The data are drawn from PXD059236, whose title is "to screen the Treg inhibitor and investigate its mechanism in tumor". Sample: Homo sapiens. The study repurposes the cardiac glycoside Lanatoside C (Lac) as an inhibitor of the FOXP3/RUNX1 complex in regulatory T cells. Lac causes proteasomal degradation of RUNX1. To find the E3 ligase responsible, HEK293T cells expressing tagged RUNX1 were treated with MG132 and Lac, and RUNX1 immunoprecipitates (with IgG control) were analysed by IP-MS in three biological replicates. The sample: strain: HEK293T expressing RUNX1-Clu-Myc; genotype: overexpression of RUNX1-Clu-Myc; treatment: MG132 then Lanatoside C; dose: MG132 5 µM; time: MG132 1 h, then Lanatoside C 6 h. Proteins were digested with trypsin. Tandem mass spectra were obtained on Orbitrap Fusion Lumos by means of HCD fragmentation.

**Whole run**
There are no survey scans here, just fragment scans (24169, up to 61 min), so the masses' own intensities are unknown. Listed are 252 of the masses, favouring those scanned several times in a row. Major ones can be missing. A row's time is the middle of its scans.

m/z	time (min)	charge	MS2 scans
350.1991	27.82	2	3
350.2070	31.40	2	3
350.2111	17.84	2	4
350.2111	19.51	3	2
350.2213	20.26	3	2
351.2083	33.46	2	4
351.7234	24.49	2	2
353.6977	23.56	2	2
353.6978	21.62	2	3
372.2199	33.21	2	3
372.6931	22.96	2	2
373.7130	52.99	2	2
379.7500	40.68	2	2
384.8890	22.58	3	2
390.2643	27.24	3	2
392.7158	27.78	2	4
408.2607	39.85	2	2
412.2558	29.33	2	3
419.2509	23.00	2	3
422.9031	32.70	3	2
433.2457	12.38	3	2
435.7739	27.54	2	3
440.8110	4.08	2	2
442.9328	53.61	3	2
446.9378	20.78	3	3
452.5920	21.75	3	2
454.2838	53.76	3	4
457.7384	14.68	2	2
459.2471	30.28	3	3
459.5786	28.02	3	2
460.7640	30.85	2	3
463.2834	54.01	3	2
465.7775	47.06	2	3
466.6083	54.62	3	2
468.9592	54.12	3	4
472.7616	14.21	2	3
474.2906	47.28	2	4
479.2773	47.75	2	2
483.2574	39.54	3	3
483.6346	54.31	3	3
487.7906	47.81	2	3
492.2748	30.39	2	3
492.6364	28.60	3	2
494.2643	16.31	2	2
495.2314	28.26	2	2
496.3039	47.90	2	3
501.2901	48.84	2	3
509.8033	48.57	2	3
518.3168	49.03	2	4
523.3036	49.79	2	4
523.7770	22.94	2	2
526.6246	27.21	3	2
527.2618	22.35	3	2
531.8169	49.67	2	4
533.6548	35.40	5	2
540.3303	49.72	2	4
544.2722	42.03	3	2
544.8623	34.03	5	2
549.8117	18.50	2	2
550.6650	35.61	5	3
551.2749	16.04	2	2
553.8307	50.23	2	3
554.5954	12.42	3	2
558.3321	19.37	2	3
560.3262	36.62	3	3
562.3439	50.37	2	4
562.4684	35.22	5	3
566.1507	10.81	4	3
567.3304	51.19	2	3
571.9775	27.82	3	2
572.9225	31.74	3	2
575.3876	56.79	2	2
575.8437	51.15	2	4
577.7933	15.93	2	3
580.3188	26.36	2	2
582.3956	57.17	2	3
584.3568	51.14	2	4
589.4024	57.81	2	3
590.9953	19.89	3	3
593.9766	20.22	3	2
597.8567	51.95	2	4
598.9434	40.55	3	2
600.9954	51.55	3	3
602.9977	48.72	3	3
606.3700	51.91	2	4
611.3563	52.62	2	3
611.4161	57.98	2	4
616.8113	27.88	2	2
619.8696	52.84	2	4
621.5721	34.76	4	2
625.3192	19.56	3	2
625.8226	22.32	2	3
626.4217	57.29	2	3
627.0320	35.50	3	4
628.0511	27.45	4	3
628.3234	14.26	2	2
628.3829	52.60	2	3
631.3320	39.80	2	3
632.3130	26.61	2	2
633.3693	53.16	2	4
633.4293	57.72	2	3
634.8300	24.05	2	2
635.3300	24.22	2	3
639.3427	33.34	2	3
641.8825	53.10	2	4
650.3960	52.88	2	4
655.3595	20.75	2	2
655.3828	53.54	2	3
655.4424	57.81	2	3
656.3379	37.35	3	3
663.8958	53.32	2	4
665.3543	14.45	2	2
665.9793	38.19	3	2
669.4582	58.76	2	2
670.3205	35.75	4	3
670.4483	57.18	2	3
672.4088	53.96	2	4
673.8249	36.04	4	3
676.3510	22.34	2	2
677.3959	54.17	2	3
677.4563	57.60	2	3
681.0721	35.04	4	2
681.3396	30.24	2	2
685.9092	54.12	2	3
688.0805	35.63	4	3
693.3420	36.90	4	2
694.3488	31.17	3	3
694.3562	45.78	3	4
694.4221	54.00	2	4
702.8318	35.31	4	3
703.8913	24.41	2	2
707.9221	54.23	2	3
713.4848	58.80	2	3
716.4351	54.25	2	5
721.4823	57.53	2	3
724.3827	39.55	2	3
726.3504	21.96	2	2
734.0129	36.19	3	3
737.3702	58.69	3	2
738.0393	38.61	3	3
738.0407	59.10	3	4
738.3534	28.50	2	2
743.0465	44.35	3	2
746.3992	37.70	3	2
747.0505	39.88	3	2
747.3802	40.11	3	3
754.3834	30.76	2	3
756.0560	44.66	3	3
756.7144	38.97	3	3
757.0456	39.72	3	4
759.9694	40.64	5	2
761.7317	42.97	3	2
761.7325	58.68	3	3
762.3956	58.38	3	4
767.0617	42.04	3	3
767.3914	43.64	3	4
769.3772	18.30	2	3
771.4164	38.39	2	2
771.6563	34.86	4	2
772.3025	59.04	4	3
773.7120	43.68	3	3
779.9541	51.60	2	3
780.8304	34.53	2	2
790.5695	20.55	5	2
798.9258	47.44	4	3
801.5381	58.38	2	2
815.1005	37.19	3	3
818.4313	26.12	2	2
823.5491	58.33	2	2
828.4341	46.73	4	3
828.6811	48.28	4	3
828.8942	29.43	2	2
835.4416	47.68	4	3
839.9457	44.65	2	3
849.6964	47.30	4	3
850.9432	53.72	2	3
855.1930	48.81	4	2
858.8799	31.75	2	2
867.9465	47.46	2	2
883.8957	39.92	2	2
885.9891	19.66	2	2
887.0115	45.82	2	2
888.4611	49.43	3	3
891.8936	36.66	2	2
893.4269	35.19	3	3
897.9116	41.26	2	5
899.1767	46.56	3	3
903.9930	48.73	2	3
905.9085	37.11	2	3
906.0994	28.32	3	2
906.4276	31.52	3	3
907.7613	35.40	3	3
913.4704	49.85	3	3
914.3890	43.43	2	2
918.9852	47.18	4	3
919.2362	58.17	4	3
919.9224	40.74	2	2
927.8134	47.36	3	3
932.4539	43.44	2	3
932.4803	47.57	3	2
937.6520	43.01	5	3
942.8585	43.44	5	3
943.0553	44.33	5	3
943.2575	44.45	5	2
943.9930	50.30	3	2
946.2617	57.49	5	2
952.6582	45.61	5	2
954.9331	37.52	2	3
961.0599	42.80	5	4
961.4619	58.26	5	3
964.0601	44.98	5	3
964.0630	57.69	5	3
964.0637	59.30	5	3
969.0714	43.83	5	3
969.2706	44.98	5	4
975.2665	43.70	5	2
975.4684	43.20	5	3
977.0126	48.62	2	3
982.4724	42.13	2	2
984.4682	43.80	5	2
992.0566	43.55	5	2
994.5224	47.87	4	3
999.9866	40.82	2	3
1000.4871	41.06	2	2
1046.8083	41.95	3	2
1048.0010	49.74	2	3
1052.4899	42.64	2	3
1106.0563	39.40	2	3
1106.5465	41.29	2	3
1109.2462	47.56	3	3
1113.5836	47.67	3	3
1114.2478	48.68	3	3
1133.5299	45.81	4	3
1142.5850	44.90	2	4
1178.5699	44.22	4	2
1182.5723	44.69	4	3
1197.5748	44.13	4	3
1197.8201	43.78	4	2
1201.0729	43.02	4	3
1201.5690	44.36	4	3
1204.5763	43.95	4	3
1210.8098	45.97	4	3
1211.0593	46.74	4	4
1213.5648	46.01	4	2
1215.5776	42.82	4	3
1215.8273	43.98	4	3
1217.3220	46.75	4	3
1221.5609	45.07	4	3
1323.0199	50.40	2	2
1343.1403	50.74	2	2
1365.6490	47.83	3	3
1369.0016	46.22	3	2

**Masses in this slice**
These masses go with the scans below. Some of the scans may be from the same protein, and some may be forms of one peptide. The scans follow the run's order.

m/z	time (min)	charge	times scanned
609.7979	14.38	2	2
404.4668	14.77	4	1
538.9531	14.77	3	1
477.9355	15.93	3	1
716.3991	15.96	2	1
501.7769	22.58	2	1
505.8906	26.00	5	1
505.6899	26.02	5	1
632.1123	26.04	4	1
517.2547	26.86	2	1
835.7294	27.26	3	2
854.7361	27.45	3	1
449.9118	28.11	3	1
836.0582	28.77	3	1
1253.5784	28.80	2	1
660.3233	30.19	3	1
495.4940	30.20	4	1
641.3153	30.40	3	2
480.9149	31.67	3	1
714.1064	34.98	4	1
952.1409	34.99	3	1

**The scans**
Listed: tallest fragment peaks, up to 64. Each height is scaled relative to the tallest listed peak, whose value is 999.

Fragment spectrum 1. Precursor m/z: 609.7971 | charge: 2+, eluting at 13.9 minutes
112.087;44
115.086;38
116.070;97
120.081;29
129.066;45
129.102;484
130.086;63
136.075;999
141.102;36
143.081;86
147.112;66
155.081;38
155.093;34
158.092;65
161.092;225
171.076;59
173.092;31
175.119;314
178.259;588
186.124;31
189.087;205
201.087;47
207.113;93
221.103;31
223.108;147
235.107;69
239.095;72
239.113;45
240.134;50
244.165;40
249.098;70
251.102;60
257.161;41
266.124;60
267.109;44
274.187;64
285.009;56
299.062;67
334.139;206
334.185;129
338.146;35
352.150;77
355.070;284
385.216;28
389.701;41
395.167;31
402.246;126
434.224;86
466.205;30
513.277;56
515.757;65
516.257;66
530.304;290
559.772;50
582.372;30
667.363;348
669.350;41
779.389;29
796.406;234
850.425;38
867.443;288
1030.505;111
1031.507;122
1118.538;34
Explained peaks: {"imm. R-NH3": 112.087, "imm. Y": 136.075, "y1-NH3": 158.092, "a2": 161.092, "b2-H2O": 171.076, "int(AQ(deam)-CO)": 173.092, "y1": 175.119, "b2": 189.087, "int(AQ(deam))": 201.087, "int(YA-CO)": 207.113, "int(SY-CO)": 223.108, "int(YA)": 235.107, "int(Q(deam)H-CO)": 239.113, "int(SY)": 251.102, "y2-NH3": 257.161, "int(HQ)": 266.124, "int(Q(deam)H)": 267.109, "y2": 274.187, "b3-H2O": 334.139, "y5++": 334.185, "int(AQ(deam)H)": 338.146, "b3": 352.150, "y3-NH3": 385.216, "int(Q(deam)HQ)": 395.167, "y3": 402.246, "y7++": 434.224, "int(AQ(deam)HQ)": 466.205, "y4-NH3": 513.277, "y8++": 515.757, "y8++ isotope": 516.257, "y4": 530.304, "y5": 667.363, "y6": 796.406, "y7": 867.443, "y8": 1030.505, "y8 isotope": 1031.507}
Assignment: TSYAQ(deam)HQQVR
Assignment confidence: 99%
From: Small ribosomal subunit protein eS1 (RPS3A, P61247)

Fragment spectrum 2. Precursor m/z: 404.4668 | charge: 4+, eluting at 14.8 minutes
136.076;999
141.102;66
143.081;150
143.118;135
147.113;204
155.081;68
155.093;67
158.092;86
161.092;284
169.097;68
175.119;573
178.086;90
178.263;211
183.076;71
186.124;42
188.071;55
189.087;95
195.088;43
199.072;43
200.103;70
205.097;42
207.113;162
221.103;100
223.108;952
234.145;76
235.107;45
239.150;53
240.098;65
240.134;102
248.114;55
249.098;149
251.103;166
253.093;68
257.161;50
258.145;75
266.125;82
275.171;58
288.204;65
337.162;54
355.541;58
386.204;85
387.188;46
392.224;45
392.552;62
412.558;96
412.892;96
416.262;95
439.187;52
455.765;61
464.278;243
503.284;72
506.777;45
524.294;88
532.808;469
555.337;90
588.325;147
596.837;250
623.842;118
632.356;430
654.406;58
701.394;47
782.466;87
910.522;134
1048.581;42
Compared with scan 1, this peptide measures about 396.26 Da heavier. Recurring here: scan 1's b2 and y1. Moved by the same mass, divided by the ion's charge: that scan's y7++ to 632.356 (y10++ here).
Explained peaks: {"imm. Y": 136.076, "y1-NH3": 158.092, "a2": 161.092, "y1": 175.119, "b2": 189.087, "int(AQ)": 200.103, "int(YA-CO)": 207.113, "int(SY-CO)": 223.108, "int(YA)": 235.107, "int(SY)": 251.103, "int(QH)": 266.125, "y2": 288.204, "int(AQH)": 337.162, "y8+++": 355.541, "y3": 416.262, "y7-NH3++": 455.765, "y7++": 464.278, "y8-NH3++": 524.294, "y8++": 532.808, "y4-NH3": 555.337, "y9-NH3++": 588.325, "y9++": 596.837, "y10-NH3++": 623.842, "y10++": 632.356, "y5-NH3": 654.406, "y6-NH3": 782.466, "y7-NH3": 910.522}
Assignment: TSYAQHQQVRQIR
Assignment confidence: 99%
From: Small ribosomal subunit protein eS1 (RPS3A, P61247)

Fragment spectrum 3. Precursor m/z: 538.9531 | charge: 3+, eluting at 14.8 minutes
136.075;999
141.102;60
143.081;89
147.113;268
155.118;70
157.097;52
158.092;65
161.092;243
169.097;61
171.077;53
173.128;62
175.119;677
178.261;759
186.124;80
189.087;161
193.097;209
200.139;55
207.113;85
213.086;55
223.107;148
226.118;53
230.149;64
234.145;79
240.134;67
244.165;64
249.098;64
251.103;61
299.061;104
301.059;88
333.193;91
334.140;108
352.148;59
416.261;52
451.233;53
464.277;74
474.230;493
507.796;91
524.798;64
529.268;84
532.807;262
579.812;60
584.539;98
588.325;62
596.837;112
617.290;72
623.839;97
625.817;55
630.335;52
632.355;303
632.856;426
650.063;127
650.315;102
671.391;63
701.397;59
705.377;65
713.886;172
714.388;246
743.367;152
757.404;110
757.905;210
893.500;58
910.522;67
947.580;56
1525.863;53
Same neutral mass as scan 2, at another charge and at about the same time. Recurring here: scan 2's b2, y1, y3, y7++, y8++, y9++ and y10++.
Explained peaks: {"imm. Y": 136.075, "y1-NH3": 158.092, "a2": 161.092, "b2-H2O": 171.077, "y1": 175.119, "b2": 189.087, "int(SY-CO)": 223.107, "int(SY)": 251.103, "b3-H2O": 334.140, "b3": 352.148, "y3": 416.261, "y7++": 464.277, "y8++": 532.807, "y9-NH3++": 588.325, "y9++": 596.837, "y10-NH3++": 623.839, "y10++": 632.355, "y10++ isotope": 632.856, "y11-NH3++": 705.377, "y11++": 713.886, "y11++ isotope": 714.388, "y12++": 757.404, "y7-NH3": 910.522}
Assignment: TSYAQHQQVRQIR
Assignment confidence: 99%
From: Small ribosomal subunit protein eS1 (RPS3A, P61247)

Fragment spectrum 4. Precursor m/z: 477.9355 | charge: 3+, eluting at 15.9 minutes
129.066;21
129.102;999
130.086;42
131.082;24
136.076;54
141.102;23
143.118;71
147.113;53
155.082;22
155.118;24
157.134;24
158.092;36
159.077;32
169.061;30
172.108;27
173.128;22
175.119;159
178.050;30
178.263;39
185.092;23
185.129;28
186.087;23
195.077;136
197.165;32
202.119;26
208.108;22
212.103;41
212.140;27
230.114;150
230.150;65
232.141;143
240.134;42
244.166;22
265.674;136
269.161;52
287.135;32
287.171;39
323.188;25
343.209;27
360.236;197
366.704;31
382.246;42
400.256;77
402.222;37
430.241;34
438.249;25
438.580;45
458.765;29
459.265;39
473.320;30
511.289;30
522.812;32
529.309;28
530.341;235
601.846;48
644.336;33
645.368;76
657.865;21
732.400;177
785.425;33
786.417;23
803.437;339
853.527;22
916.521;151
Explained peaks: {"int(GT-CO)": 131.082, "int(IA-CO)": 157.134, "y1-NH3": 158.092, "int(GT)": 159.077, "y3-NH3++": 172.108, "y1": 175.119, "int(IA)": 185.129, "int(QG)": 186.087, "a2": 202.119, "b2-H2O": 212.103, "int(TK-H2O)": 212.140, "b2": 230.114, "int(TK)": 230.150, "y2": 232.141, "y5++": 265.674, "int(GTK-H2O)": 269.161, "b3": 287.135, "int(GTK)": 287.171, "y6++": 323.188, "y3-NH3": 343.209, "y3": 360.236, "y7++": 366.704, "int(GTKI)": 400.256, "y8++": 402.222, "y9++": 458.765, "y4": 473.320, "y10++": 522.812, "y5": 530.341, "y12++": 601.846, "y6": 645.368, "y7": 732.400, "y8-H2O": 785.425, "y8-NH3": 786.417, "y8": 803.437, "y9": 916.521}
Assignment: TQGTKIASDGLKGR
Assignment confidence: 99%
From: Small ribosomal subunit protein eS1 (RPS3A, P61247)

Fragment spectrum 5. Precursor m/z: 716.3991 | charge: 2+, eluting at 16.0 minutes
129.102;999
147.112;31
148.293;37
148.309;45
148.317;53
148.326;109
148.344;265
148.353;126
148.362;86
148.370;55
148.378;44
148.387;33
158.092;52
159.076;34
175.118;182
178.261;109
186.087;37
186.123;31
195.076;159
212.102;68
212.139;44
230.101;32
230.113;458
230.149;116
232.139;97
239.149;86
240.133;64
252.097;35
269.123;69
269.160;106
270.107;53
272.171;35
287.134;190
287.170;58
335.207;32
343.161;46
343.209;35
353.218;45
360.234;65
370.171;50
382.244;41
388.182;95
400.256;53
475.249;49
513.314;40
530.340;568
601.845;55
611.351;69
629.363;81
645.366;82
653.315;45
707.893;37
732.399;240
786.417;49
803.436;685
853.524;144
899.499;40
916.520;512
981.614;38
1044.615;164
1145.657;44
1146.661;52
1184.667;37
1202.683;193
The same neutral mass as scan 4, in a different charge state and at about the same time. Recurring here: that scan's y2, y3, y5, y6, y7, y8, y9 and y12++.
Explained peaks: {"y1-NH3": 158.092, "int(GT)": 159.076, "y1": 175.118, "int(QG)": 186.087, "int(KG)": 186.123, "b2-H2O": 212.102, "int(TK-H2O)": 212.139, "b2": 230.113, "int(TK)": 230.149, "y2": 232.139, "b3-H2O": 269.123, "int(GTK-H2O)": 269.160, "b3-NH3": 270.107, "b3": 287.134, "int(GTK)": 287.170, "y3-NH3": 343.209, "y3": 360.234, "b4-H2O": 370.171, "b4": 388.182, "int(GTKI)": 400.256, "y5-NH3": 513.314, "y5": 530.340, "y12++": 601.845, "b6-H2O": 611.351, "b6": 629.363, "y6": 645.366, "y7": 732.399, "y8": 803.436, "y9-NH3": 899.499, "y9": 916.520, "y10": 1044.615, "y11": 1145.657, "y11 isotope": 1146.661, "y12-H2O": 1184.667, "y12": 1202.683}
Assignment: TQGTKIASDGLKGR
Assignment confidence: 99%
From: Small ribosomal subunit protein eS1 (RPS3A, P61247)

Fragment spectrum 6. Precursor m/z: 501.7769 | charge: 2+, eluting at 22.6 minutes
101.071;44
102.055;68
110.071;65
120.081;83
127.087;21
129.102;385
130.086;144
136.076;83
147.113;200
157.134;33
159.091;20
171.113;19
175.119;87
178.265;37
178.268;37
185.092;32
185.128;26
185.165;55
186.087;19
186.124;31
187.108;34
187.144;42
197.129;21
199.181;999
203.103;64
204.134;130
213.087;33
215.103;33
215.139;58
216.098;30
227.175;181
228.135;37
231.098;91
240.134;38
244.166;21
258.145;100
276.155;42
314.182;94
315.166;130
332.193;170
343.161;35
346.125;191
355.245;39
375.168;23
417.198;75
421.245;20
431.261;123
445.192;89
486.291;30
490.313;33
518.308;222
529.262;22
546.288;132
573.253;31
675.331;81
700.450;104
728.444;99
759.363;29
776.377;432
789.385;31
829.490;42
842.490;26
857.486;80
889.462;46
Explained peaks: {"imm. Q": 101.071, "imm. E": 102.055, "y1-H2O": 129.102, "y1-NH3": 130.086, "y1": 147.113, "int(QG)": 186.087, "y2-H2O": 186.124, "y2-NH3": 187.108, "int(IT-CO)": 187.144, "int(IT-H2O)": 197.129, "a2": 199.181, "int(TE-CO)": 203.103, "y2": 204.134, "int(TE-H2O)": 213.087, "int(DV)": 215.103, "int(IT)": 215.139, "b2": 227.175, "int(VQ)": 228.135, "int(TE)": 231.098, "y3-H2O": 314.182, "y3-NH3": 315.166, "y3": 332.193, "int(DVQ)": 343.161, "int(TED)": 346.125, "y4": 431.261, "int(TEDV)": 445.192, "y5-NH3": 529.262, "y5": 546.288, "y6": 675.331, "y7": 776.377, "y8": 889.462}
Assignment: LITEDVQGK
Assignment confidence: 99%
From: Small ribosomal subunit protein eS1 (RPS3A, P61247)
Likely interfering peptide: RVVYPLEK (2+), giving y2 276.155, b3 355.245, y4 486.291, b4 518.308, b6 728.444, b7 857.486

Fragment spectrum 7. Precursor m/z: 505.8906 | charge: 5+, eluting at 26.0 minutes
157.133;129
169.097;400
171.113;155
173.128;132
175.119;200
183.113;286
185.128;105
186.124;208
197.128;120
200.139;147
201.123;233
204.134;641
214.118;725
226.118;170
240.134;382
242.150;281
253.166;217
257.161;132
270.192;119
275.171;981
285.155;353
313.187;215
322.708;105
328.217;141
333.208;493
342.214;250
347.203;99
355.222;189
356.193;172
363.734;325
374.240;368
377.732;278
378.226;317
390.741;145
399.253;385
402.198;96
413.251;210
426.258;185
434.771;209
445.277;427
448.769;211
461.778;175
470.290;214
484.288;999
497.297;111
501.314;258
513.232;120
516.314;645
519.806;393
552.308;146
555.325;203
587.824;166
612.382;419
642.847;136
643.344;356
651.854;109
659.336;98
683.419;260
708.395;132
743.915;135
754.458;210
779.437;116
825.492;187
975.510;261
Explained peaks: none
Assignment: unassigned

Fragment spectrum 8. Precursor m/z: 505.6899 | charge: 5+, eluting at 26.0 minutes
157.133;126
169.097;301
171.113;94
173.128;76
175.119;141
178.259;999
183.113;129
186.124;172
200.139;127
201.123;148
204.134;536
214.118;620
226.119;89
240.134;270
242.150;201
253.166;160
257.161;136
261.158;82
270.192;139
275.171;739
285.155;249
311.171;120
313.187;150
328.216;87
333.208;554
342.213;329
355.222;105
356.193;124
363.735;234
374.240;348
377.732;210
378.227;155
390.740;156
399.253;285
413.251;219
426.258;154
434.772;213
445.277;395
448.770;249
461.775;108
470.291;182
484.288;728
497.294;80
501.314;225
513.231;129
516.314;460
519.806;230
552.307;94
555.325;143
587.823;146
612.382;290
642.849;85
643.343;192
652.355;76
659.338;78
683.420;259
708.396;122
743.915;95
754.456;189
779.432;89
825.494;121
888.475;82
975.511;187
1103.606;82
Explained peaks: none
Assignment: unassigned

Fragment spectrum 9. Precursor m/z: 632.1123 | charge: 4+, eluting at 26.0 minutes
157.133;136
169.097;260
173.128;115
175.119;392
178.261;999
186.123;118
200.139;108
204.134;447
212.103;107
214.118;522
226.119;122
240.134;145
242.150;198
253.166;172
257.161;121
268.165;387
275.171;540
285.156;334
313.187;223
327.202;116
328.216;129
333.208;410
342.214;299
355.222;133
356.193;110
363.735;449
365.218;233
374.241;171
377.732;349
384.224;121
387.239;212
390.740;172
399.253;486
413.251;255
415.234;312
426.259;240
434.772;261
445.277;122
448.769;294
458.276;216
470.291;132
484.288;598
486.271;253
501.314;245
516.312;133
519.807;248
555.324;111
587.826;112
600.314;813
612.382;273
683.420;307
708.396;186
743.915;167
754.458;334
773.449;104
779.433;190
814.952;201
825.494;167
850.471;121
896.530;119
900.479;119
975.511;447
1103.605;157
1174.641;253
Explained peaks: none
Assignment: none found

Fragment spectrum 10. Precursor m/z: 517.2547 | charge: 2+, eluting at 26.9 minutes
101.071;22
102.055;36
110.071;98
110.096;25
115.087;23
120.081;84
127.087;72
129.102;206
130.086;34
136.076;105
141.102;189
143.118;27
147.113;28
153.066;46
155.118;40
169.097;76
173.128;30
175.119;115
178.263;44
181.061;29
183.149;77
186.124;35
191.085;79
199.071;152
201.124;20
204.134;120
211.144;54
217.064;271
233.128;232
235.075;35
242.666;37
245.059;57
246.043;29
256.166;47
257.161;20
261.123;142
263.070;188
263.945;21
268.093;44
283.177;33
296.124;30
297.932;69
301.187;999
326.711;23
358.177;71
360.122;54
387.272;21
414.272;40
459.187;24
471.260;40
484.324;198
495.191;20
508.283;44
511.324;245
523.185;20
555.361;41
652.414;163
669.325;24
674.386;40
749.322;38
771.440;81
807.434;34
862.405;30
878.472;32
Explained peaks: {"y1": 175.119, "b2-CH4SO": 199.071, "a2": 235.075, "b2-H2O": 245.059, "b2": 263.070, "b3-CH4SO": 296.124, "b3": 360.122, "y6": 674.386, "y7": 771.440}
Assignment: M(ox)DPLGDTLR
Assignment confidence: 90%
From: Aldehyde dehydrogenase family 3 member B1 (ALDH3B1, P43353)

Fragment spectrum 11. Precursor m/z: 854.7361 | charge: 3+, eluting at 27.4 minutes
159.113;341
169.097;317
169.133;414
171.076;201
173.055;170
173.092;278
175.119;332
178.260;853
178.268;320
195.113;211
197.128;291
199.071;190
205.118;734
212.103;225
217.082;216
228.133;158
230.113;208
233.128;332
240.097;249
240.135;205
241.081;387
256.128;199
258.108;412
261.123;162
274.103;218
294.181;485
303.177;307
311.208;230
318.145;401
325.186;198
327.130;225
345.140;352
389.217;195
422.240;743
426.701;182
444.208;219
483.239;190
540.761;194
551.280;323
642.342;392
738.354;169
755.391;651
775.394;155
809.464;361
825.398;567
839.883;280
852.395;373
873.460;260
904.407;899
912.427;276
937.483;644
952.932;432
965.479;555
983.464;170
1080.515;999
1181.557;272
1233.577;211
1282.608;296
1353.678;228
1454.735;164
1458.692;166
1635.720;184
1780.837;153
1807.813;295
Explained peaks: {"b2": 173.092, "y2": 205.118, "b3-H2O": 212.103, "b3": 230.113, "int(TGD)": 274.103, "int(PPV)": 294.181, "int(PVQ)": 325.186, "b4-H2O": 327.130, "b4": 345.140, "int(PPVQ)": 422.240, "y4-H2O": 444.208, "int(PPVQE)": 551.280, "y7": 755.391, "b16++": 839.883, "b17++": 904.407, "b18++": 952.932, "b14": 1458.692, "b17": 1807.813}
Assignment: ATGDETGAK(cam)VERADGYEPPVQESV
Assignment confidence: 20%
Alternatives: ATGDE(cam)TGAKVERADGYEPPVQESV (prob. 5%); ATGDETGAKVE(cam)RADGYEPPVQESV (prob. 5%)
The doubt is over which residue is modified.
From: Small ribosomal subunit protein eS1 (RPS3A, P61247), if the peptide is right

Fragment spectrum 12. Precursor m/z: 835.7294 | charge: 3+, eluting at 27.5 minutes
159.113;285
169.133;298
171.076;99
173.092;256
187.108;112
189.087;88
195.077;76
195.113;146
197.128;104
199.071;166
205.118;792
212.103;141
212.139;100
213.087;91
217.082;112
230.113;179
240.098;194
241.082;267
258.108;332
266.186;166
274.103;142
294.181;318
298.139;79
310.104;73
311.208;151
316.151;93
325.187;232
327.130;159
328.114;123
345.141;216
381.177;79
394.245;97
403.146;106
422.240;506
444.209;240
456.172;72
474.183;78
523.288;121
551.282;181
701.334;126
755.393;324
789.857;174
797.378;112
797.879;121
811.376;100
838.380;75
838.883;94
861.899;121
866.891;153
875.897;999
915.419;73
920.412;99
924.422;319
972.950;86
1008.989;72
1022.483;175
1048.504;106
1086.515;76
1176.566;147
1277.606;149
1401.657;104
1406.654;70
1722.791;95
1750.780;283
Explained peaks: {"int(PV-CO)": 169.133, "b2": 173.092, "y2-H2O": 187.108, "int(ES-CO)": 189.087, "int(PP)": 195.113, "int(PV)": 197.128, "int(ES-H2O)": 199.071, "y2": 205.118, "b3-H2O": 212.103, "int(ES)": 217.082, "b3": 230.113, "int(QE-H2O)": 240.098, "int(QE)": 258.108, "int(TGD)": 274.103, "int(PPV)": 294.181, "y3-H2O": 316.151, "int(PVQ)": 325.187, "b4-H2O": 327.130, "b4": 345.141, "int(TGDE)": 403.146, "int(PPVQ)": 422.240, "y4-H2O": 444.209, "b5-H2O": 456.172, "b5": 474.183, "int(PPVQE)": 551.282, "b14++": 701.334, "y7": 755.393, "b16++": 811.376, "b17-H2O++": 866.891, "b17++": 875.897, "b18-H2O++": 915.419, "b18++": 924.422, "b19++": 972.950, "b20++": 1022.483, "b21++": 1086.515, "b14": 1401.657, "a17": 1722.791, "b17": 1750.780}
Assignment: ATGDETGAKVERADGYEPPVQESV
Assignment confidence: 99%
From: Small ribosomal subunit protein eS1 (RPS3A, P61247)

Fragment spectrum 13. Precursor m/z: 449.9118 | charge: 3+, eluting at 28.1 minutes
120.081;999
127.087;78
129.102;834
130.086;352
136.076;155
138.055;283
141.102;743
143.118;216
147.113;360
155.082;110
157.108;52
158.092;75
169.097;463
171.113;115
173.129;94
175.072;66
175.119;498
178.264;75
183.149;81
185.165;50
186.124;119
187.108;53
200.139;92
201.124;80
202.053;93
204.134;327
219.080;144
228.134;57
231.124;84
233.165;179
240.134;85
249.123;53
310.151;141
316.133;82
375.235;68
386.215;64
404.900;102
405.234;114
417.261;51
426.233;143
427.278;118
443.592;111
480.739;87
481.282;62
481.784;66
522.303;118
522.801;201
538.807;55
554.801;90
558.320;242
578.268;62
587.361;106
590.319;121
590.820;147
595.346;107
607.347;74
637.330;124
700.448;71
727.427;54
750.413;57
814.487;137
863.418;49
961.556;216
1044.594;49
Explained peaks: {"imm. F": 120.081, "y1-H2O": 129.102, "y1-NH3": 130.086, "a2": 141.102, "int(IG-CO)": 143.118, "y1": 147.113, "b2": 169.097, "int(IG)": 171.113, "y2-H2O": 186.124, "y2-NH3": 187.108, "int(NI-CO)": 200.139, "y2": 204.134, "int(AM(ox))": 219.080, "int(NI)": 228.134, "b3": 240.134, "int(PAM(ox))": 316.133, "y11+++": 426.233, "y8++": 481.282, "y8++ isotope": 481.784, "y9-CH4SO++": 522.801, "y9++": 554.801, "y10-CH4SO++": 558.320, "y5": 587.361, "y10++": 590.319, "y10++ isotope": 590.820, "y6": 700.448, "y7": 814.487, "y8": 961.556, "y9-CH4SO": 1044.594}
Assignment: APAM(ox)FNIRNIGK
Assignment confidence: 99%
From: Small ribosomal subunit protein eS1 (RPS3A, P61247)

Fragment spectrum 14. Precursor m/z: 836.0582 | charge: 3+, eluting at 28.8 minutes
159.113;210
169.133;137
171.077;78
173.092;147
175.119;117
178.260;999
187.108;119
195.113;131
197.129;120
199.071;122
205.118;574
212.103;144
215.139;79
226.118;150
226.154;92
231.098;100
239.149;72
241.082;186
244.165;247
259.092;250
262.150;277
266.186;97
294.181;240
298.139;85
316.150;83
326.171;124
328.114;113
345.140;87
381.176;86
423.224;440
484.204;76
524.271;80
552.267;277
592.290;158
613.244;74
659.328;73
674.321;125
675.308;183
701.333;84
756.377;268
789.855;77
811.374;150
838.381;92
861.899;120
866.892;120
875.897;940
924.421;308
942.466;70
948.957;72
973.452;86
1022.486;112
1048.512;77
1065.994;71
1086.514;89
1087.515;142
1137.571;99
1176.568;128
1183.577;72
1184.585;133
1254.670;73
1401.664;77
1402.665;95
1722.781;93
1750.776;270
Relative to scan 12, this peptide measures about 0.99 Da heavier. Shared peaks include that scan's b14, b14++, b16++, b17, b17++, b18++, b20++ and y2. Shifted by that mass: scan 12's y7 to 756.377.
Explained peaks: {"b2": 173.092, "y2-H2O": 187.108, "y2": 205.118, "b3-H2O": 212.103, "int(PPV)": 294.181, "y3-H2O": 316.150, "int(PVQ(deam))": 326.171, "b4": 345.140, "int(EPPV)": 423.224, "int(PPVQ(deam)E)": 552.267, "y6": 659.328, "b14++": 701.333, "y7": 756.377, "b16++": 811.374, "b17-H2O++": 866.892, "b17++": 875.897, "b18++": 924.421, "b20++": 1022.486, "b14": 1401.664, "b14 isotope": 1402.665, "a17": 1722.781, "b17": 1750.776}
Assignment: ATGDETGAKVERADGYEPPVQ(deam)ESV
Assignment confidence: 85%
From: Small ribosomal subunit protein eS1 (RPS3A, P61247)

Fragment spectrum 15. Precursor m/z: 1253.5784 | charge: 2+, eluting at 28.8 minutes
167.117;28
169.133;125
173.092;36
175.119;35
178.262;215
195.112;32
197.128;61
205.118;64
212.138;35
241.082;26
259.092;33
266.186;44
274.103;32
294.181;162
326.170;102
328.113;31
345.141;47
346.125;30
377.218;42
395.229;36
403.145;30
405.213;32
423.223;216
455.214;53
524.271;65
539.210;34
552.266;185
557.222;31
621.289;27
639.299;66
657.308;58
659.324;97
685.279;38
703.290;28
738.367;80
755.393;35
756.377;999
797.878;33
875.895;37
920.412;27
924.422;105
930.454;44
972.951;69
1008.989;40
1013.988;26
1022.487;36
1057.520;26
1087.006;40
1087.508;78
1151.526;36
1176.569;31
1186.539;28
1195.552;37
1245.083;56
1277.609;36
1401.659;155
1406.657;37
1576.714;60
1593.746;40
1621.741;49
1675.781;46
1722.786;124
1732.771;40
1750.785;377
The same neutral mass as scan 14, in a different charge state and at about the same time. Shared peaks include that scan's b14, b17, b17++, b18++, b20++, y2, y6 and y7.
Explained peaks: {"int(PP-CO)": 167.117, "int(PV-CO)": 169.133, "b2": 173.092, "int(PP)": 195.112, "int(PV)": 197.128, "y2": 205.118, "int(Q(deam)E-H2O)": 241.082, "int(Q(deam)E)": 259.092, "int(TGD)": 274.103, "int(PPV)": 294.181, "int(PVQ(deam))": 326.170, "int(DET-H2O)": 328.113, "b4": 345.141, "int(DET)": 346.125, "int(TGDE)": 403.145, "int(EPPV)": 423.223, "int(PVQ(deam)E)": 455.214, "int(PPVQ(deam)E)": 552.266, "b6-H2O": 557.222, "int(PPVQ(deam)ES)": 639.299, "y6": 659.324, "b8-H2O": 685.279, "b8": 703.290, "y7-H2O": 738.367, "y7": 756.377, "b17++": 875.895, "b18++": 924.422, "b10": 930.454, "b19++": 972.951, "b20++": 1022.487, "b21++": 1087.006, "b21++ isotope": 1087.508, "b22++": 1151.526, "b23-NH3++": 1186.539, "b14": 1401.659, "y14": 1576.714, "a16": 1593.746, "b16": 1621.741, "y15": 1675.781, "a17": 1722.786, "b17-H2O": 1732.771, "b17": 1750.785}
Assignment: ATGDETGAKVERADGYEPPVQ(deam)ESV
Assignment confidence: 99%
From: Small ribosomal subunit protein eS1 (RPS3A, P61247)

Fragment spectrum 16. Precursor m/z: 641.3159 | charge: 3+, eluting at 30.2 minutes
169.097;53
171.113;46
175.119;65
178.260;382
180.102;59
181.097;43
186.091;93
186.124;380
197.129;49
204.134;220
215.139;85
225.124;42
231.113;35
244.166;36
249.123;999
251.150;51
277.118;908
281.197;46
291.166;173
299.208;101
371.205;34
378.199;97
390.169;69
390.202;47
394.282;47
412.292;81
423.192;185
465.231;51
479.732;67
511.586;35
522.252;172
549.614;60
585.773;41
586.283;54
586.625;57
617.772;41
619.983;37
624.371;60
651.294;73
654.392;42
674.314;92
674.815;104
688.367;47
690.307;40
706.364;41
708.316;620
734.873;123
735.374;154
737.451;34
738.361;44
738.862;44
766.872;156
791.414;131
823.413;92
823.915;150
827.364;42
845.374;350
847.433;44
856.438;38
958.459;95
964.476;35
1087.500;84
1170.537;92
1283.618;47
Explained peaks: {"int(LG)": 171.113, "y2-H2O": 186.124, "y2": 204.134, "a2": 249.123, "int(LH)": 251.150, "b2": 277.118, "y3": 291.166, "int(LGK)": 299.208, "y4": 378.199, "int(LM(ox)E)": 390.169, "b3": 390.202, "int(LGKL)": 412.292, "y9++": 423.192, "y5": 465.231, "y10++": 479.732, "y15+++": 511.586, "y6": 522.252, "y12-CH4SO++": 585.773, "y12++": 617.772, "precursor-CH4SO+++": 619.983, "y7": 651.294, "y13++": 674.314, "y13++ isotope": 674.815, "y8-H2O": 690.307, "y14-CH4SO++": 706.364, "y8": 708.316, "y15-CH4SO++": 734.873, "y15-CH4SO++ isotope": 735.374, "y14++": 738.361, "y14++ isotope": 738.862, "y15++": 766.872, "y16-CH4SO++": 791.414, "y16++": 823.413, "y16++ isotope": 823.915, "y9-H2O": 827.364, "y9": 845.374, "y10": 958.459, "b8": 964.476, "y11": 1087.500, "y12-CH4SO": 1170.537, "y13-CH4SO": 1283.618}
Assignment: FELGKLM(ox)ELHGEGSSSGK
Assignment confidence: 99%
From: Small ribosomal subunit protein eS1 (RPS3A, P61247)

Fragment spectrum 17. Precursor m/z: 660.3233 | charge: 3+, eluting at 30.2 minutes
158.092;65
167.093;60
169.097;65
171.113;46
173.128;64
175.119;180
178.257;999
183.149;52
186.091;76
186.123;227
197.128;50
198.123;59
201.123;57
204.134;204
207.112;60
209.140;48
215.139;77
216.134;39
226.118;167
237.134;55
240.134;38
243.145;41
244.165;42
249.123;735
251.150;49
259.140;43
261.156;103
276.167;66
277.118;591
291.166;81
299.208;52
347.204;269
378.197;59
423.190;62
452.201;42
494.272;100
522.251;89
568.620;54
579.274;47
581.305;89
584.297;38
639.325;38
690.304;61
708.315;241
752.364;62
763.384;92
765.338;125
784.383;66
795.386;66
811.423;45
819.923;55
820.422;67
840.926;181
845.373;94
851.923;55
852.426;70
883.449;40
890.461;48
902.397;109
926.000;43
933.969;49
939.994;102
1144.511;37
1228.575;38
Relative to scan 16, this peptide measures about 57.02 Da heavier. The peaks in common include scan 16's b2. Moved by the same mass: that scan's y2 to 261.156, y5 to 522.251, y6 to 579.274, y7 to 708.315, y8 to 765.338.
Explained peaks: {"y1-H2O": 186.123, "y1": 204.134, "y2-H2O": 243.145, "a2": 249.123, "y2": 261.156, "b2": 277.118, "int(LGK)": 299.208, "y5": 522.251, "y6": 579.274, "y7-H2O": 690.304, "y7": 708.315, "y15-CH4SO++": 763.384, "y8": 765.338, "y15++": 795.386, "y16-CH4SO++": 819.923, "y16-CH4SO++ isotope": 820.422, "y16++": 851.923, "y16++ isotope": 852.426, "y9": 902.397}
Assignment: FELGKLM(ox)ELHGEGSSSGK(cam)
Assignment confidence: 50%
Alternatives: FELGK(cam)LM(ox)ELHGEGSSSGK (prob. 10%); FELGKLM(ox)E(cam)LHGEGSSSGK (prob. 5%); FELGKLM(ox)ELHGE(cam)GSSSGK (prob. 5%)
The doubt is over which residue is modified.
From: Small ribosomal subunit protein eS1 (RPS3A, P61247), if the peptide is right

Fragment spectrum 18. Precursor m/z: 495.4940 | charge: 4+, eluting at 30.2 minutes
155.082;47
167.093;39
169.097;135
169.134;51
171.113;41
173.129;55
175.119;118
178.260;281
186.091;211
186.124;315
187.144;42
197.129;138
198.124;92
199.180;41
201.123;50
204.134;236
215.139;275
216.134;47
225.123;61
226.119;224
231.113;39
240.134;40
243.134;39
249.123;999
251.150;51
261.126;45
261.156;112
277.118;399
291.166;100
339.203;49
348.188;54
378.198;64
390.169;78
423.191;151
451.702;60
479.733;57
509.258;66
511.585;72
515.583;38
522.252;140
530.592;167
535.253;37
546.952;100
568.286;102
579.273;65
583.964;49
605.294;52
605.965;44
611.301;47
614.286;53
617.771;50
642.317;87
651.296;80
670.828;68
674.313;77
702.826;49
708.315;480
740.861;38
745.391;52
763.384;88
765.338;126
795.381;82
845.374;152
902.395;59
Relative to scan 16, the neutral mass is about 57.02 Da heavier. Shared peaks include scan 16's y6, y7, y8, y9, y9++, y10++, y12++ and y13++. Shifted by that mass, divided by the ion's charge: that scan's y15++ to 795.381, y15+++ to 530.592.
Explained peaks: {"int(LG)": 171.113, "y2-H2O": 186.124, "y2": 204.134, "int(EL-CO)": 215.139, "int(EL-H2O)": 225.123, "int(EL)": 243.134, "a2": 249.123, "int(LH)": 251.150, "int(LM(ox))": 261.126, "b2": 277.118, "y3": 291.166, "y4": 378.198, "int(LM(ox)E)": 390.169, "y9++": 423.191, "y10++": 479.733, "y14+++": 511.585, "y6": 522.252, "y15+++": 530.592, "y11-H2O++": 535.253, "y16+++": 568.286, "y17+++": 611.301, "y12++": 617.771, "y13-CH4SO++": 642.317, "y7": 651.296, "y13++": 674.313, "y8": 708.315, "y15-CH4SO++": 763.384, "y15++": 795.381, "y9": 845.374}
Assignment: FELGK(cam)LM(ox)ELHGEGSSSGK
Assignment confidence: 70%
From: Small ribosomal subunit protein eS1 (RPS3A, P61247), if the peptide is right

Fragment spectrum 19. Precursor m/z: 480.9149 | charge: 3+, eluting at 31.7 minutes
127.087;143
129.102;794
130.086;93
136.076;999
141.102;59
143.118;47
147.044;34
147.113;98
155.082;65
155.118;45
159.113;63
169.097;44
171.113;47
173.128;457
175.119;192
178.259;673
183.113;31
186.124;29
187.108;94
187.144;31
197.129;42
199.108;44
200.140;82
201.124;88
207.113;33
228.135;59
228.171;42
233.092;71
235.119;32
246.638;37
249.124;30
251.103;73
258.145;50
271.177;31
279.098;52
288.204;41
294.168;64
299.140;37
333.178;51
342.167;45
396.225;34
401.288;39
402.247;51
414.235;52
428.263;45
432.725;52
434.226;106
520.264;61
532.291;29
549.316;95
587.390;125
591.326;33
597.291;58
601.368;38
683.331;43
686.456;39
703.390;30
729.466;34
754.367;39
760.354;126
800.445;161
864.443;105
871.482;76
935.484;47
Explained peaks: {"imm. Y": 136.076, "y1": 175.119, "a2": 251.103, "y2-NH3": 271.177, "b2": 279.098, "y2": 288.204, "y3": 402.247, "int(DVKA)": 414.235, "y7++": 432.725, "y9++": 532.291, "y4": 549.316, "y6-CH4SO": 703.390, "y7-CH4SO": 800.445, "y7": 864.443, "y8-CH4SO": 871.482, "y8": 935.484}
Assignment: YDVKAPAM(ox)FNIR
Assignment confidence: 95%
From: Small ribosomal subunit protein eS1 (RPS3A, P61247)

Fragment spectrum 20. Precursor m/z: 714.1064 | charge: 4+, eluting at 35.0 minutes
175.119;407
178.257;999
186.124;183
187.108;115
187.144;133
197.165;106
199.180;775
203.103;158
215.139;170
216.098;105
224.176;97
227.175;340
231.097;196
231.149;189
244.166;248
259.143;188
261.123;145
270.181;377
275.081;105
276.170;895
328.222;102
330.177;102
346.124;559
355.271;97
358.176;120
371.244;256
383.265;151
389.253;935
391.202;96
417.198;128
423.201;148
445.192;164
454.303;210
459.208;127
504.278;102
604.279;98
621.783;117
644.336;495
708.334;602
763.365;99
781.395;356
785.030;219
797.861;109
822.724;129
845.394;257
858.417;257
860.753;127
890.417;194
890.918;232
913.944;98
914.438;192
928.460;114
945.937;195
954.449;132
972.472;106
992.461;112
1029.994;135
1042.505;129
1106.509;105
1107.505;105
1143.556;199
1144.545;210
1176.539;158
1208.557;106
Explained peaks: {"y1": 175.119, "b3-H2O++": 186.124, "b2-NH3": 259.143, "b2": 276.170, "int(LIT)": 328.222, "int(TED)": 346.124, "int(KLI)": 355.271, "b3-H2O": 371.244, "b3": 389.253, "y7-CH4SO++": 391.202, "y7++": 423.201, "int(TEDV)": 445.192, "int(ITED)": 459.208, "y4": 504.278, "y10++": 604.279, "y6-CH4SO": 644.336, "y6": 708.334, "y7-CH4SO": 781.395, "y13++": 797.861, "y7": 845.394, "y15-CH4SO++": 858.417, "y15++": 890.417, "y15++ isotope": 890.918, "y8-CH4SO": 928.460, "y16-NH3++": 945.937, "y16++": 954.449, "y8": 992.461, "y9-CH4SO": 1042.505, "y9": 1106.509, "y9 isotope": 1107.505, "y10-CH4SO": 1143.556, "y20-CH4SO++": 1144.545, "y20++": 1176.539}
Assignment: FKLITEDVQGKNC(cam)LTNFHGM(ox)DLTR
Assignment confidence: 95%
From: Small ribosomal subunit protein eS1 (RPS3A, P61247)

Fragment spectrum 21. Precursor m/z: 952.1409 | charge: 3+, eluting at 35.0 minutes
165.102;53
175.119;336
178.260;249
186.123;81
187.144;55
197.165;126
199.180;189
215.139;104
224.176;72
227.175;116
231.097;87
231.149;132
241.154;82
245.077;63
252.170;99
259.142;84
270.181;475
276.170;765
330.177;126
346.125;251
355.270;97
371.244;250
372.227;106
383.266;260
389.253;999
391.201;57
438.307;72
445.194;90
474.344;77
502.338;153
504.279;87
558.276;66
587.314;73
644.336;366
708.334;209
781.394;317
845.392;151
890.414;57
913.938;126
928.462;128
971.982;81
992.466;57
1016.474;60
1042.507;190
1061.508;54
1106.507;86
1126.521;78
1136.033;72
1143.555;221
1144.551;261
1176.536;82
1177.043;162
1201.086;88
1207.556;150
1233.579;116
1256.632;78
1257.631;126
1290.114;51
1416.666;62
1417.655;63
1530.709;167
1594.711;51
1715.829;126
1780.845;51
Explained peaks: {"y1": 175.119, "b3-H2O++": 186.123, "b2-NH3": 259.142, "b2": 276.170, "int(TED)": 346.125, "int(KLI)": 355.270, "b3-H2O": 371.244, "b3-NH3": 372.227, "b3": 389.253, "int(TEDV)": 445.194, "a4": 474.344, "b4": 502.338, "y4": 504.279, "y5-CH4SO": 587.314, "y6-CH4SO": 644.336, "y6": 708.334, "y7-CH4SO": 781.394, "y7": 845.392, "y15++": 890.414, "y8-CH4SO": 928.462, "y8": 992.466, "y9-CH4SO": 1042.507, "y18++": 1061.508, "y9": 1106.507, "y10-CH4SO": 1143.555, "y10-CH4SO isotope": 1144.551, "y20++": 1176.536, "y20++ isotope": 1177.043, "y10": 1207.556, "y11-CH4SO": 1256.632, "y11-CH4SO isotope": 1257.631, "y12-CH4SO": 1416.666, "y13-CH4SO": 1530.709, "y13": 1594.711, "y15-CH4SO": 1715.829}
Assignment: FKLITEDVQGKNC(cam)LTNFHGM(ox)DLTR at M+1
Assignment confidence: 70%
Alternatives: FKLITEDVQGKNC(cam)LTNFHGM(ox)LDTR at M+1 (prob. 25%)
The order of two neighbouring residues is in doubt.
From: Small ribosomal subunit protein eS1 (RPS3A, P61247), if the peptide is right

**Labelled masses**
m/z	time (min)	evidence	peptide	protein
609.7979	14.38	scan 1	TSYAQ(deam)HQQVR	RPS3A
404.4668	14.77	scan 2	TSYAQHQQVRQIR	RPS3A
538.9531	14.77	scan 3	TSYAQHQQVRQIR	RPS3A
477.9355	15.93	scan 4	TQGTKIASDGLKGR	RPS3A
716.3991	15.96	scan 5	TQGTKIASDGLKGR	RPS3A
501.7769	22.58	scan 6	LITEDVQGK	RPS3A
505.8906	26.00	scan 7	unlabelled	-
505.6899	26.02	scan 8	unlabelled	-
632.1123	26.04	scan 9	unlabelled	-
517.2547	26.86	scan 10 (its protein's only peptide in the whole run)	M(ox)DPLGDTLR	ALDH3B1 (rests on one peptide)
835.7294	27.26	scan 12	ATGDETGAKVERADGYEPPVQESV	RPS3A
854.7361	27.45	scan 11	ATGDETGAK(cam)VERADGYEPPVQESV (only a guess)	RPS3A, if the peptide is right
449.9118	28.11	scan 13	APAM(ox)FNIRNIGK	RPS3A
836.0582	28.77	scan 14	ATGDETGAKVERADGYEPPVQ(deam)ESV	RPS3A
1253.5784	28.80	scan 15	ATGDETGAKVERADGYEPPVQ(deam)ESV	RPS3A
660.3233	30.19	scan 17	FELGKLM(ox)ELHGEGSSSGK(cam) (uncertain)	RPS3A, if the peptide is right
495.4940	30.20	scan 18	FELGK(cam)LM(ox)ELHGEGSSSGK (uncertain)	RPS3A, if the peptide is right
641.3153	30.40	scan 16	FELGKLM(ox)ELHGEGSSSGK	RPS3A
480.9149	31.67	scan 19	YDVKAPAM(ox)FNIR	RPS3A
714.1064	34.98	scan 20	FKLITEDVQGKNC(cam)LTNFHGM(ox)DLTR	RPS3A
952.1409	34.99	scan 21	FKLITEDVQGKNC(cam)LTNFHGM(ox)DLTR at M+1 (uncertain)	RPS3A, if the peptide is right

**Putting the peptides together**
- Scans 1, 2, 3, 4, 5, 6, 12, 13, 14, 15, 16, 19 and 20: 9 peptides of Small ribosomal subunit protein eS1 (RPS3A, P61247). These scans cover residues 31-46, 52-65, 84-107, 153-165 and 223-264 of its 264 residues. Scans 11, 17, 18 and 21 may belong here too.